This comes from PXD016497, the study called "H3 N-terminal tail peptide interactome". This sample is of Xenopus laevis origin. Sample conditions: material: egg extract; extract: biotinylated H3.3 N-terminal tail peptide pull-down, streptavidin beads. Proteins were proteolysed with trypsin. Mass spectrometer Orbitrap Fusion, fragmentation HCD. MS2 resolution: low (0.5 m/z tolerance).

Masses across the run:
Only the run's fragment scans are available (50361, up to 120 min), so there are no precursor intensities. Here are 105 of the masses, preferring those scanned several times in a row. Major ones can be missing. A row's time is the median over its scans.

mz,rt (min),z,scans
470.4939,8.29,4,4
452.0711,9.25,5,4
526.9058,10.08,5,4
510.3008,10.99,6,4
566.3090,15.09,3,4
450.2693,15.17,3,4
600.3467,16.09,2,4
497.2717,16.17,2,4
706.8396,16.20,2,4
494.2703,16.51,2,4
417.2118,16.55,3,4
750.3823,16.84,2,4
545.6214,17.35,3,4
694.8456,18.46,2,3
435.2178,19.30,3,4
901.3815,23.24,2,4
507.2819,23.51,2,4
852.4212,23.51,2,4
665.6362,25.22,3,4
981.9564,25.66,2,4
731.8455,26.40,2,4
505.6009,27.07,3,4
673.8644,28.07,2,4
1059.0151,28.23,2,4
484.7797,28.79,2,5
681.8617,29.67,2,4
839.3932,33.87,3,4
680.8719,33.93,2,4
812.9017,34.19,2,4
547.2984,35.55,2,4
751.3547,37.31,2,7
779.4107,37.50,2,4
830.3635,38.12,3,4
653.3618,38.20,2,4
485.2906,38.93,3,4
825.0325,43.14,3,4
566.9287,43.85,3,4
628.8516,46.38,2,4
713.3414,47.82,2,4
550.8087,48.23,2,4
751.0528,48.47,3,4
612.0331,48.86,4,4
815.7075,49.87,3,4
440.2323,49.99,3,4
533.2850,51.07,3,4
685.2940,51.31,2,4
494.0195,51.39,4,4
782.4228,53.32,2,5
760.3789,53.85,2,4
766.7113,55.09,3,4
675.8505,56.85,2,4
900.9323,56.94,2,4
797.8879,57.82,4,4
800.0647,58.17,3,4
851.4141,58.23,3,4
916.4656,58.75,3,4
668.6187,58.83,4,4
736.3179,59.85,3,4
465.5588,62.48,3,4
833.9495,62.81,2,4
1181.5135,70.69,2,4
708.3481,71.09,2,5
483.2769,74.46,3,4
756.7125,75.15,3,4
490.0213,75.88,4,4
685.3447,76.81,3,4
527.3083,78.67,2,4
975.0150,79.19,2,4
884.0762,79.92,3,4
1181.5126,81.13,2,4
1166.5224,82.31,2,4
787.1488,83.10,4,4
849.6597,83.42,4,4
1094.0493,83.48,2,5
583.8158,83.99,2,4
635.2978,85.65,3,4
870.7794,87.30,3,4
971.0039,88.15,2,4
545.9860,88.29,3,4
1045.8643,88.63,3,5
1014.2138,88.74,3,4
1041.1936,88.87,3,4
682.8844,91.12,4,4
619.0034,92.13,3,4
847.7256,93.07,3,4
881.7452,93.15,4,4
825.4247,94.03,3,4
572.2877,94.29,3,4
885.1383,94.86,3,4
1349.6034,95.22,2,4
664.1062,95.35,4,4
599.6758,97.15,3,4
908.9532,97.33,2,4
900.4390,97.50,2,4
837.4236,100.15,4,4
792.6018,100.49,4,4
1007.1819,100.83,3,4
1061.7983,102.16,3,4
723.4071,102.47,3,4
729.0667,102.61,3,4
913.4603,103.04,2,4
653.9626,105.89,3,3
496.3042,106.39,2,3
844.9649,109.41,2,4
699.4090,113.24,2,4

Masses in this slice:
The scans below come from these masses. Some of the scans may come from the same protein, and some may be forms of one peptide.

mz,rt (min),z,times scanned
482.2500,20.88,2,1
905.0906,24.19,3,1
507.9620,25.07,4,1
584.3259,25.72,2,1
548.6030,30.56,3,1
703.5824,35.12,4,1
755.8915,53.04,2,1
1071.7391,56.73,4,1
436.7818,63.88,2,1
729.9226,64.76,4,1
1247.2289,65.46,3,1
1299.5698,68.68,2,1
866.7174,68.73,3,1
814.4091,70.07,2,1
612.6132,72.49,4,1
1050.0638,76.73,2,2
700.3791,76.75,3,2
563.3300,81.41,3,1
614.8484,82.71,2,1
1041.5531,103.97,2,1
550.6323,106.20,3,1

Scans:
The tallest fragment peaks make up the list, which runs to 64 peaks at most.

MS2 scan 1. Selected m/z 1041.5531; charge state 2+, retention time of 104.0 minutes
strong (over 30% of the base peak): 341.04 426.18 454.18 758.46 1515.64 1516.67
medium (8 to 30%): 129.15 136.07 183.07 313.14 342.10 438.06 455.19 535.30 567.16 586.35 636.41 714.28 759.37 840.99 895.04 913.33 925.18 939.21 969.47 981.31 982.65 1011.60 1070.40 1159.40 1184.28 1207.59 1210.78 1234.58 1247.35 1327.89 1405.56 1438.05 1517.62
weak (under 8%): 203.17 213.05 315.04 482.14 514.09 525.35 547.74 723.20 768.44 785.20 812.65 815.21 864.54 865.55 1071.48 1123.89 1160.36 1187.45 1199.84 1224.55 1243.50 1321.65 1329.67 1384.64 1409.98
Peaks accounted for:
438.06,y4
535.30,y5
636.41,y6
1234.58,y11
1321.65,y12
1515.64,y14
758.46,y14++
213.05,b2
454.18,b5
567.16,b6
129.15,y1-H2O
1187.45,b12-NH3
313.14,a4
426.18,a5
341.04,y3 or b4
455.19,b5 isotope
1516.67,y14 isotope
Proposed sequence: [-17.0265]-QTGAILPPSPQMEITPPPPK
Posterior probability: 90%
Close rivals: none in contention

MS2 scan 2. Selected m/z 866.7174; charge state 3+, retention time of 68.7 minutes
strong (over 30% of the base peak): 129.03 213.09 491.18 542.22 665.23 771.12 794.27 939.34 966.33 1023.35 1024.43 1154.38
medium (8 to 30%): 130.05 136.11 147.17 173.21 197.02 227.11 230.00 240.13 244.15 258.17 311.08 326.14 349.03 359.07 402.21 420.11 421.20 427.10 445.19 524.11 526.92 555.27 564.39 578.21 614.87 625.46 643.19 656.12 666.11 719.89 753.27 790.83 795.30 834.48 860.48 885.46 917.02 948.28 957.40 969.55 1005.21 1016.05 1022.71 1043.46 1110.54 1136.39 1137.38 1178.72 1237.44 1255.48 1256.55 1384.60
Peaks accounted for:
147.17,y1
349.03,y3
420.11,y4
491.18,y5
578.21,y6
665.23,y7
794.27,y8
966.33,y10
1023.35,y11
1154.38,y12
1255.48,y13
1384.60,y14
542.22,b5
643.19,b6
771.12,b7
957.40,b9
129.03,y1-H2O
402.21,y4-H2O
1136.39,y12-H2O
1137.38,y12-NH3
1237.44,y13-H2O
524.11,b5-H2O
753.27,b7-H2O
939.34,b9-H2O
666.11,y7 isotope
795.30,y8 isotope
1024.43,y11 isotope
Proposed sequence: TDPDLTQSVEQETMGTAESSAASDK
Posterior probability: 99%
Close rivals: none in contention

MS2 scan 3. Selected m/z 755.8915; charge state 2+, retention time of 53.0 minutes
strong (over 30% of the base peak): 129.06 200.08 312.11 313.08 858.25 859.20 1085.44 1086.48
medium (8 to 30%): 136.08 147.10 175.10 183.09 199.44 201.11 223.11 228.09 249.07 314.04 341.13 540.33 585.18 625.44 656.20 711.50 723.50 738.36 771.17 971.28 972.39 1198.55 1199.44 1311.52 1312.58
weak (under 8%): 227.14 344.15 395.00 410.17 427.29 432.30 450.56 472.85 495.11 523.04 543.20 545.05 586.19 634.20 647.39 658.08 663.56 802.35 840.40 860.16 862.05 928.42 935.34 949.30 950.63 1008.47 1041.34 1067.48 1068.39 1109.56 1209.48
Peaks accounted for:
175.10,y1
312.11,y2
427.29,y3
585.18,y5
771.17,y6
858.25,y7
971.28,y8
1085.44,y9
543.20,y9++
1198.55,y10
1311.52,y11
656.20,y11++
200.08,b2
540.33,b5
1199.44,b11
410.17,y3-NH3
840.40,y7-H2O
711.50,y12-H2O++
183.09,b2-NH3
523.04,b5-NH3
586.19,y5 isotope
972.39,y8 isotope
1086.48,y9 isotope
1312.58,y11 isotope
Proposed sequence: AQIINISWSADHR
Posterior probability: 99%
Close rivals: none in contention

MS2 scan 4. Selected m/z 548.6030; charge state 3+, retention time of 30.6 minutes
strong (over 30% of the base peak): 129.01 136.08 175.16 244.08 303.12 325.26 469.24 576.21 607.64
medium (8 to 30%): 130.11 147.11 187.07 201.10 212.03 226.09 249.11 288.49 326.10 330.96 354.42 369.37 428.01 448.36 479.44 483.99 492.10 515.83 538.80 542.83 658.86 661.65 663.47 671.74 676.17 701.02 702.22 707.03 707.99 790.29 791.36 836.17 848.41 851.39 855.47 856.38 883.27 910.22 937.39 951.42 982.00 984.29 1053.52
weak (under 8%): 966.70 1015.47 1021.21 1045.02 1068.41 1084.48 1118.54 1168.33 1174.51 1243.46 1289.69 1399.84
Peaks accounted for:
175.16,y1
303.12,y2
790.29,y7
937.39,y8
469.24,y8++
354.42,b6++
428.01,b7++
671.74,b12++
288.49,y5++ or b5++
576.21,y5 or b5
542.83,prec-H2O+++
Proposed sequence: HLHTSMFTISADQR
Posterior probability: 90%
Close rivals: none in contention

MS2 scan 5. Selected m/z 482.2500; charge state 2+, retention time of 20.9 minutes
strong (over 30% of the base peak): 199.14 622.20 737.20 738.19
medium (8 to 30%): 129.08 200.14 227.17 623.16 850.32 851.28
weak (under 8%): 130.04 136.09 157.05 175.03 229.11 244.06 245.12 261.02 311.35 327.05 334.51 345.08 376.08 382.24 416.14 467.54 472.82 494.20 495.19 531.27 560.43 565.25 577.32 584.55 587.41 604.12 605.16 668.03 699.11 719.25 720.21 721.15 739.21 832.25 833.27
Peaks accounted for:
175.03,y1
494.20,y4
565.25,y5
622.20,y6
737.20,y7
850.32,y8
227.17,b2
157.05,y1-H2O
244.06,y2-H2O
376.08,y3-NH3
604.12,y6-H2O
605.16,y6-NH3
719.25,y7-H2O
833.27,y8-NH3
199.14,a2
495.19,y4 isotope
623.16,y6 isotope
738.19,y7 isotope
Proposed sequence: IIDGATMSR
Posterior probability: 99%
Close rivals: none in contention

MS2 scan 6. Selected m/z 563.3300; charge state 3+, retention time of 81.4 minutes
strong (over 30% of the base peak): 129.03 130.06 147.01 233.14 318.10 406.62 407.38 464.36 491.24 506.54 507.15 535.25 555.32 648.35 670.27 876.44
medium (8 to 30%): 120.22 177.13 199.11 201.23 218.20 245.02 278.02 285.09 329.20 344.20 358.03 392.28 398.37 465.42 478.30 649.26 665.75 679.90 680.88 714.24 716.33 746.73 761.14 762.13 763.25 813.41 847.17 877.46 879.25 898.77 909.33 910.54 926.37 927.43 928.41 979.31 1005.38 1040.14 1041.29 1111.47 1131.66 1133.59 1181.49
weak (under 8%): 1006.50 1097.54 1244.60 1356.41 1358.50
Peaks accounted for:
147.01,y1
218.20,y2
478.30,y4
535.25,y5
648.35,y6
876.44,y8
1005.38,y9
1133.59,y10
680.88,y12++
329.20,b3
555.32,b5
278.02,b5++
406.62,b7++
927.43,b8
464.36,b8++
491.24,b13+++
129.03,y1-H2O
670.27,b12-H2O++
649.26,y6 isotope
877.46,y8 isotope
928.41,b8 isotope
1006.50,y9 isotope
Proposed sequence: DGRILKEDILGFLAK
Posterior probability: 99%
Close rivals: none in contention

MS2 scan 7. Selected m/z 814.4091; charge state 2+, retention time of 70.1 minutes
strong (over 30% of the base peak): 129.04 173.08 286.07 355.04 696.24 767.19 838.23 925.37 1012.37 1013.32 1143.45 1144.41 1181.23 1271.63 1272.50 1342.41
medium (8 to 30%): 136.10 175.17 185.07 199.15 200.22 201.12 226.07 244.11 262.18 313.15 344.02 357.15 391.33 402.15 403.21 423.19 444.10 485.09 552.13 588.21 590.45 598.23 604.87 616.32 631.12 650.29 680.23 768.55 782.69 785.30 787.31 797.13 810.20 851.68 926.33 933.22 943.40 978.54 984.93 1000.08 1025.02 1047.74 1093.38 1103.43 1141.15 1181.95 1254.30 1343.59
Peaks accounted for:
175.17,y1
262.18,y2
696.24,y6
767.19,y7
838.23,y8
925.37,y9
1012.37,y10
1143.45,y11
1271.63,y12
1342.41,y13
173.08,b2
286.07,b3
357.15,b4
485.09,b5
616.32,b6
244.11,y2-H2O
598.23,b6-H2O
588.21,a6
136.10,immonium Y
926.33,y9 isotope
1013.32,y10 isotope
1144.41,y11 isotope
1272.50,y12 isotope
1343.59,y13 isotope
Proposed sequence: TALAQMSSAASYLASR
Posterior probability: 99%
Close rivals: none in contention

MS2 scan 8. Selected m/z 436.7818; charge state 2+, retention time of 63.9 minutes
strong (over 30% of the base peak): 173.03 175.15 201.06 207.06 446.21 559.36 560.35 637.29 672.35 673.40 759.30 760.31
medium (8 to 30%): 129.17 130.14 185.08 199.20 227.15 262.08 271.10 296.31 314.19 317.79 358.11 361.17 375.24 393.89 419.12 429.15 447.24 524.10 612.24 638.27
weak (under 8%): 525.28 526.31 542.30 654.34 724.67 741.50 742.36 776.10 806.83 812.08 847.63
Peaks accounted for:
175.15,y1
262.08,y2
375.24,y3
446.21,y4
559.36,y5
672.35,y6
759.30,y7
201.06,b2
314.19,b3
358.11,y3-NH3
429.15,y4-NH3
542.30,y5-NH3
271.10,y5-H2O++
654.34,y6-H2O
741.50,y7-H2O
742.36,y7-NH3
173.03,a2
447.24,y4 isotope
560.35,y5 isotope
760.31,y7 isotope
Proposed sequence: LSLLALSR
Posterior probability: 99%
Close rivals: none in contention

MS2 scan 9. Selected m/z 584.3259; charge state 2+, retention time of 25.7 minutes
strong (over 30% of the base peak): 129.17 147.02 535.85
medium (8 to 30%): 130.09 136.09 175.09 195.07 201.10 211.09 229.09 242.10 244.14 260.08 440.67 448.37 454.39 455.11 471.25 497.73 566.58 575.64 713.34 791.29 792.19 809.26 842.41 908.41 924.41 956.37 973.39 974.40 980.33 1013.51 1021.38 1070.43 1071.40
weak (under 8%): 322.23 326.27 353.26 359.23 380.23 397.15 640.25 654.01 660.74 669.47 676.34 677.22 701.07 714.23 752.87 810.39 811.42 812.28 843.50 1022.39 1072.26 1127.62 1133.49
Peaks accounted for:
147.02,y1
260.08,y2
359.23,y3
713.34,y6
842.41,y7
973.39,y8
1070.43,y9
535.85,y9++
195.07,b2
326.27,b3
455.11,b4
809.26,b7
908.41,b8
1021.38,b9
129.17,y1-H2O
242.10,y2-H2O
471.25,y4-NH3
791.29,b7-H2O
792.19,b7-NH3
714.23,y6 isotope
843.50,y7 isotope
1022.39,b9 isotope
Proposed sequence: PPMEKPEVIK
Posterior probability: 99%
Close rivals: none in contention

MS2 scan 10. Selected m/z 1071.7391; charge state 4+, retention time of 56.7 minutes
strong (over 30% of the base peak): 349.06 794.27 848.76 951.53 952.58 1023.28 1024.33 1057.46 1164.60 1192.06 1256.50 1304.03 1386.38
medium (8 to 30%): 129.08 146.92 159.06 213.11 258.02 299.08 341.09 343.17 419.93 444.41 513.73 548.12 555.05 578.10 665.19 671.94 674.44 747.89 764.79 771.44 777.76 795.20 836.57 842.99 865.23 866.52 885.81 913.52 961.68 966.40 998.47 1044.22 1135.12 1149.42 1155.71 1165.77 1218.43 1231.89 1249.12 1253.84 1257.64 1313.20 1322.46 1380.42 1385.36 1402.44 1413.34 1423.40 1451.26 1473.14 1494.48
Peaks accounted for:
146.92,y1
349.06,y3
578.10,y6
665.19,y7
794.27,y8
865.23,y9
966.40,y10
1023.28,y11
1249.12,y24++
951.53,b17++
1057.46,b19++
1164.60,b21++
848.76,b23+++
1386.38,b25++
129.08,y1-H2O
1494.48,y15-H2O
1024.33,y11 isotope
Proposed sequence: AQDTKETNLNTPESRTDPDLTQSVEQETMGTAESSAASDK as its M+1 isotope
Posterior probability: 75%
Close rivals: AQDTKETNLNTPESRTDPDLTQ[+0.9840]SVEQETMGTAESSAASDK [5%]

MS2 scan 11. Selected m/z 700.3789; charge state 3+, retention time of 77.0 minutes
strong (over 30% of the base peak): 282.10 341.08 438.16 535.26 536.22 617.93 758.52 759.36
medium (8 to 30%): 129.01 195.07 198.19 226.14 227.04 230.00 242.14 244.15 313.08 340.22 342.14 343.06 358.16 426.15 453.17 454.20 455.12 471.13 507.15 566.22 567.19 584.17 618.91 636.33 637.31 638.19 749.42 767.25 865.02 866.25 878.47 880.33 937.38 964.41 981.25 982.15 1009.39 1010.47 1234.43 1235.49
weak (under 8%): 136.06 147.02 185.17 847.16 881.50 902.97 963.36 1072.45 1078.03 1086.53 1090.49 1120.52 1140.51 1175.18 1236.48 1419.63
Against scan 1, the neutral mass is about 17.02 Da heavier. Recurring here: that scan's y4, y5, y6, y11 and y14++. Shifted by that mass: scan 1's b2 to 230.00, b5 to 471.13, b6 to 584.17.
Peaks accounted for:
147.02,y1
244.15,y2
341.08,y3
438.16,y4
535.26,y5
636.33,y6
749.42,y7
878.47,y8
1009.39,y9
1234.43,y11
617.93,y11++
758.52,y14++
230.00,b2
358.16,b4
471.13,b5
584.17,b6
1090.49,b11
880.33,b17++
129.01,y1-H2O
226.14,y2-H2O
1120.52,y10-NH3
453.17,b5-H2O
454.20,b5-NH3
566.22,b6-H2O
567.19,b6-NH3
1072.45,b11-H2O
536.22,y5 isotope
637.31,y6 isotope
Proposed sequence: QTGAILPPSPQMEITPPPPK
Posterior probability: 99%
Close rivals: none in contention

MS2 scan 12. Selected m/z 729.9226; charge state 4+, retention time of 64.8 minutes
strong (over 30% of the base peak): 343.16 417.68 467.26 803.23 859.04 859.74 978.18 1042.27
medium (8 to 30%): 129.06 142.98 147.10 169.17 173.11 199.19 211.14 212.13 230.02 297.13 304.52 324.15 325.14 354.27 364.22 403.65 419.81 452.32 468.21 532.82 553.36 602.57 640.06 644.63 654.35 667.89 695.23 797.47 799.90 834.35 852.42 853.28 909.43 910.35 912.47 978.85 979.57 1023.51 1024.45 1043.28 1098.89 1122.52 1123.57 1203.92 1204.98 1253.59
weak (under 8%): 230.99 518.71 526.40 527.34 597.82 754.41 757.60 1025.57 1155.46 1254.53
Peaks accounted for:
147.10,y1
978.18,y18++
1042.27,y19++
695.23,y19+++
1098.89,y20++
1155.46,y21++
1203.92,y22++
859.04,y24+++
142.98,b2
230.02,b3
343.16,b4
834.35,b9
417.68,b9++
129.06,y1-H2O
325.14,b4-H2O
979.57,b20-H2O++
Proposed sequence: AASIPAPLIKPVVFAGKDVTEPVKGFHK
Posterior probability: 90%
Close rivals: none in contention

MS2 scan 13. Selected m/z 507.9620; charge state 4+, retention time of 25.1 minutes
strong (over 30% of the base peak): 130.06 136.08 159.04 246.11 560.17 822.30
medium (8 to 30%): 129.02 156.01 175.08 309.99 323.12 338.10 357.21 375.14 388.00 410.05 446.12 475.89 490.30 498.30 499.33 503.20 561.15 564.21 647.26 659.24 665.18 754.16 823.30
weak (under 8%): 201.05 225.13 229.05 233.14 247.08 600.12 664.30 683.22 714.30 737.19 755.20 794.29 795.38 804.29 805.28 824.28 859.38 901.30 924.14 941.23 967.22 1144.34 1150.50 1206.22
Peaks accounted for: nothing assigned
Proposed sequence: no peptide assigned

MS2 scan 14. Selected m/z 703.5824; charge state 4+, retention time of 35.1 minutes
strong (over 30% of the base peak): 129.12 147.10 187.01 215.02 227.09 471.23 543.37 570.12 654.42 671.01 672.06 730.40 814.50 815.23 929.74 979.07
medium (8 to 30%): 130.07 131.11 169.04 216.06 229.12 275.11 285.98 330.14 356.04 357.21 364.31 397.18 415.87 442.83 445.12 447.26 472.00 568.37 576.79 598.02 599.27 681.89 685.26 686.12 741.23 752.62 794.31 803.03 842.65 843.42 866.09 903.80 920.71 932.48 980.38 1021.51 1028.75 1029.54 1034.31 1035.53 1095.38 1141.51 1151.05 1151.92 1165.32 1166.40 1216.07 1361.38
Peaks accounted for:
147.10,y1
654.42,y5
1021.51,y8
730.40,y12++
814.50,y14++
543.37,y14+++
929.74,y16++
979.07,y17++
215.02,b2
285.98,b3
129.12,y1-H2O
1141.51,y20-H2O++
187.01,a2
1028.75,y18++ or b19++
Proposed sequence: DVAPEEDVVETPAVSHDEHTHQEIK
Posterior probability: 99%
Close rivals: none in contention

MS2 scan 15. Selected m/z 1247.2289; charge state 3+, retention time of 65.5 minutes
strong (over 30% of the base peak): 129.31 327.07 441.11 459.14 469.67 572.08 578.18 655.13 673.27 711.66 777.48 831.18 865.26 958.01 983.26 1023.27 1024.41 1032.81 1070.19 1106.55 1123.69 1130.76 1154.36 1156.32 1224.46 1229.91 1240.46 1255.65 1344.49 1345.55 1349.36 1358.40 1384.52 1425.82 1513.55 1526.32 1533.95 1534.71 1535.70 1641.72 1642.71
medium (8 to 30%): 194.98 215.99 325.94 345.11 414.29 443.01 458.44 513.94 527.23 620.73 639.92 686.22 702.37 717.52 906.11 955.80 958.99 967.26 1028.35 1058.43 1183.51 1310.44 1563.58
Relative to scan 2, this peptide measures about 1141.53 Da heavier. The peaks in common include scan 2's y6, y11, y12, y13 and y14.
Peaks accounted for:
578.18,y6
865.26,y9
1023.27,y11
1154.36,y12
1255.65,y13
1384.52,y14
1533.95,y29++
345.11,b3
673.27,b6
1358.40,b12
327.07,b3-H2O
572.08,b5 or b10++
1641.72,y16 or y31++
Proposed sequence: ETNLNTPESRTDPDLTQSVEQETMGTAESSAASDK
Posterior probability: 90%
Close rivals: none in contention

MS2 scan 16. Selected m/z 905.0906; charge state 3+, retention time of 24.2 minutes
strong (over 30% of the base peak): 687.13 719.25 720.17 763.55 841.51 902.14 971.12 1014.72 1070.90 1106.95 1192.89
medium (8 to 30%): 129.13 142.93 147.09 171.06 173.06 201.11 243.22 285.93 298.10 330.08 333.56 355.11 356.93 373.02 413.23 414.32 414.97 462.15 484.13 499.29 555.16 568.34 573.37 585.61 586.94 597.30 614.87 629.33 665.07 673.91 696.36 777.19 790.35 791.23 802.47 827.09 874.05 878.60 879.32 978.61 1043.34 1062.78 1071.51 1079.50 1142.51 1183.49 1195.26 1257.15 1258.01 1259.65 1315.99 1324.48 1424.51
Peaks accounted for: nothing assigned
Proposed sequence: no confident match

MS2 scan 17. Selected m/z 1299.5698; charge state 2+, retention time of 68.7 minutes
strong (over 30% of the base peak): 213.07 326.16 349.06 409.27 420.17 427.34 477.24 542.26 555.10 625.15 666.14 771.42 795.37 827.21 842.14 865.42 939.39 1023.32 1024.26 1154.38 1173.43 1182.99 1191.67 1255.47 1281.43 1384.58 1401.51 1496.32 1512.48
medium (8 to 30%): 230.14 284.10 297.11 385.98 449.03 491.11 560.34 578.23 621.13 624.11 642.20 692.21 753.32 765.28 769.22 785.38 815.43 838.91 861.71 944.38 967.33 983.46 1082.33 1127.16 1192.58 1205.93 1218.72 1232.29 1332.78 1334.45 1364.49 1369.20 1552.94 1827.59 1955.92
The same neutral mass as scan 2, in a different charge state and at about the same time. The peaks in common include that scan's y3, y4, y5, y6, y11, y12, y13 and y14.
Peaks accounted for:
349.06,y3
420.17,y4
491.11,y5
578.23,y6
865.42,y9
1023.32,y11
1154.38,y12
1255.47,y13
1384.58,y14
1512.48,y15
1827.59,y18
1955.92,y19
1191.67,y23++
542.26,b5
771.42,b7
560.34,y6-H2O
625.15,b6-H2O
753.32,b7-H2O
939.39,b9-H2O
1024.26,y11 isotope
Proposed sequence: TDPDLTQSVEQETMGTAESSAASDK
Posterior probability: 98%
Close rivals: none in contention

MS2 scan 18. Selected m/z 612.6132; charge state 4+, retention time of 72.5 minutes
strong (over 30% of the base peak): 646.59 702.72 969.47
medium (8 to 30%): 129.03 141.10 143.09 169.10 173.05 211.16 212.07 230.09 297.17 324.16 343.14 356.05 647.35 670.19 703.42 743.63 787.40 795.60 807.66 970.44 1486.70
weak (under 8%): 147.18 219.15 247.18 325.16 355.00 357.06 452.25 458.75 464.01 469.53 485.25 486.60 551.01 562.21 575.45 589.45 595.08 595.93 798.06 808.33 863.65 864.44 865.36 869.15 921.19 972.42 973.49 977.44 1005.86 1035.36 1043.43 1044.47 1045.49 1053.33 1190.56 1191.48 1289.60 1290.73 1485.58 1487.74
Against scan 12, the neutral mass is about 469.24 Da lighter. Shared peaks include that scan's b2, b3 and y1. Shifted by that mass, divided by the ion's charge: that scan's y18++ to 743.63 (y14++ here), y19++ to 807.66 (y15++ here), y22++ to 969.47 (y18++ here).
Peaks accounted for:
147.18,y1
787.40,y7
972.42,y9
1043.43,y10
1190.56,y11
1289.60,y12
743.63,y14++
807.66,y15++
969.47,y18++
646.59,y18+++
670.19,y19+++
143.09,b2
230.09,b3
129.03,y1-H2O
212.07,b3-H2O
343.14,b4 or y3
703.42,b8-H2O or b14++
973.49,y9 isotope
1290.73,y12 isotope
Proposed sequence: AASIPAPLIKPVVFAGKDVTEPVK
Posterior probability: 99%
Close rivals: none in contention

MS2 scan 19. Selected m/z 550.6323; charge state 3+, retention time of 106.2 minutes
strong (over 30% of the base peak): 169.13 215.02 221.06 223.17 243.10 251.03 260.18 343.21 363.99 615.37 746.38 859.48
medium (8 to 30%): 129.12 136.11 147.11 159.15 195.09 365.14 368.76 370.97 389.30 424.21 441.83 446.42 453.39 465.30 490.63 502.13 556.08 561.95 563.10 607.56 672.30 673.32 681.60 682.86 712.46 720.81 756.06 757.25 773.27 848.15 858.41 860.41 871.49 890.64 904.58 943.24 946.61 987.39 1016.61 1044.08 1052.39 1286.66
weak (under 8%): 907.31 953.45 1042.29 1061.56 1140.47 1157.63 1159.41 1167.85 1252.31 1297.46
Peaks accounted for:
147.11,y1
260.18,y2
389.30,y3
195.09,y3++
615.37,y5
746.38,y6
859.48,y7
946.61,y8
1157.63,y10
1286.66,y11
251.03,b2
129.12,y1-H2O
243.10,y2-NH3
223.17,a2
136.11,immonium Y
860.41,y7 isotope
Proposed sequence: SYLENPSLMLLELK
Posterior probability: 99%
Close rivals: none in contention

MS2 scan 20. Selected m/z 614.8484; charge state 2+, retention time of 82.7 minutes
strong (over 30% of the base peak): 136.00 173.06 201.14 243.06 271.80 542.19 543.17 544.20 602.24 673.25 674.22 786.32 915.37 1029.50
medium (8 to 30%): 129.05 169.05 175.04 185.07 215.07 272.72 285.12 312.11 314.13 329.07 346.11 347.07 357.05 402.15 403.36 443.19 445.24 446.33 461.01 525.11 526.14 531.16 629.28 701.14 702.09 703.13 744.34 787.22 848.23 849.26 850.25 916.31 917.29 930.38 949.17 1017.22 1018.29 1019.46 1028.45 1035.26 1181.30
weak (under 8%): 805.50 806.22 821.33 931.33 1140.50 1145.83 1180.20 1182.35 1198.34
Peaks accounted for:
175.04,y1
402.15,y3
531.16,y4
602.24,y5
673.25,y6
786.32,y7
915.37,y8
1028.45,y9
201.14,b2
314.13,b3
443.19,b4
173.06,a2
674.22,y6 isotope
787.22,y7 isotope
916.31,y8 isotope
Proposed sequence: SILEIAAELNR
Posterior probability: 99%
Close rivals: none in contention

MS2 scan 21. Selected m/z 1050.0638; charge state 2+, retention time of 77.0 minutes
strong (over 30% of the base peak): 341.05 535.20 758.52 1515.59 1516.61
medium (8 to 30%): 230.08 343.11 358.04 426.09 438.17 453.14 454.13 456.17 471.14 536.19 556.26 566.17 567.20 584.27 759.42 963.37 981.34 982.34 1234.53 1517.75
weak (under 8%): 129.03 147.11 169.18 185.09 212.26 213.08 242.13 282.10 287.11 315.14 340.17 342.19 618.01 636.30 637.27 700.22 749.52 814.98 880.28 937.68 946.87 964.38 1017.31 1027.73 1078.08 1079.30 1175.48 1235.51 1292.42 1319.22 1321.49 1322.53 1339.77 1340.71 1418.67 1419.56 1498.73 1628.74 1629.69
The same neutral mass as scan 11, at another charge and at about the same time. The peaks in common include that scan's b5, b6, y1, y4, y5, y6, y11 and y14++.
Peaks accounted for:
147.11,y1
438.17,y4
535.20,y5
636.30,y6
1234.53,y11
1321.49,y12
1418.67,y13
1515.59,y14
758.52,y14++
1628.74,y15
814.98,y15++
230.08,b2
287.11,b3
358.04,b4
471.14,b5
584.27,b6
129.03,y1-H2O
1498.73,y14-NH3
340.17,b4-H2O
453.14,b5-H2O
454.13,b5-NH3
566.17,b6-H2O
556.26,a6
1322.53,a13
341.05,y3 or b4-NH3
536.19,y5 isotope
637.27,y6 isotope
1235.51,y11 isotope
1419.56,y13 isotope
1516.61,y14 isotope
1629.69,y15 isotope
Proposed sequence: QTGAILPPSPQMEITPPPPK
Posterior probability: 99%
Close rivals: none in contention

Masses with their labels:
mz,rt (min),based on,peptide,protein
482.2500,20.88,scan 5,IIDGATMSR,dbt.L
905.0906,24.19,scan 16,unknown,-
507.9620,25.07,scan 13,unknown,-
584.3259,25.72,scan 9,PPMEKPEVIK,rps15
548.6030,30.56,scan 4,HLHTSMFTISADQR,dnajc13.S
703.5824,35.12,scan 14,DVAPEEDVVETPAVSHDEHTHQEIK,dbt.L
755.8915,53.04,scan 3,AQIINISWSADHR,dbt.L
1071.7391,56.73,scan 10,AQDTKETNLNTPESRTDPDLTQSVEQETMGTAESSAASDK as its M+1 isotope (uncertain),"hlcs.L, if the peptide is right"
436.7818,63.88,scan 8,LSLLALSR,dnajc13.S
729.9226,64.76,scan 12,AASIPAPLIKPVVFAGKDVTEPVKGFHK,dbt.L
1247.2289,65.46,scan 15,ETNLNTPESRTDPDLTQSVEQETMGTAESSAASDK,hlcs.L
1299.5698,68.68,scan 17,TDPDLTQSVEQETMGTAESSAASDK,hlcs.L
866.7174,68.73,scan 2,TDPDLTQSVEQETMGTAESSAASDK,hlcs.L
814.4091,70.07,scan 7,TALAQMSSAASYLASR,dph2
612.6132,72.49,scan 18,AASIPAPLIKPVVFAGKDVTEPVK,dbt.L
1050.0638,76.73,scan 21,QTGAILPPSPQMEITPPPPK,dbt.L
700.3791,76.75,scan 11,QTGAILPPSPQMEITPPPPK,dbt.L
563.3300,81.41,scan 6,DGRILKEDILGFLAK,dbt.L
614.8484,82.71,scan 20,SILEIAAELNR,a variant or close relative of dbt.L
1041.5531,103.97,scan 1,[-17.0265]-QTGAILPPSPQMEITPPPPK,dbt.L
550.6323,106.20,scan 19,SYLENPSLMLLELK,dbt.L

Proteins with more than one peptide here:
- Scans 1, 3, 5, 6, 11, 12, 14, 18, 19, 20 and 21: 9 peptides of Dihydrolipoamide acetyltransferase component of pyruvate dehydrogenase complex (dbt.L, Q642P5) or of its close relatives.
- Scans 2, 15 and 17: 2 peptides of Biotin--protein ligase (hlcs.L, A0A1L8HCG6). These scans cover residues 189-223 of its 853 residues. Scan 10 may belong here too.
- Scans 4 and 8: 2 peptides of DnaJ homolog subfamily C member 13 isoform X1 (dnajc13.S, A0A8J0VMZ4). These scans cover residues 613-626 and 1585-1592 of its 2244 residues.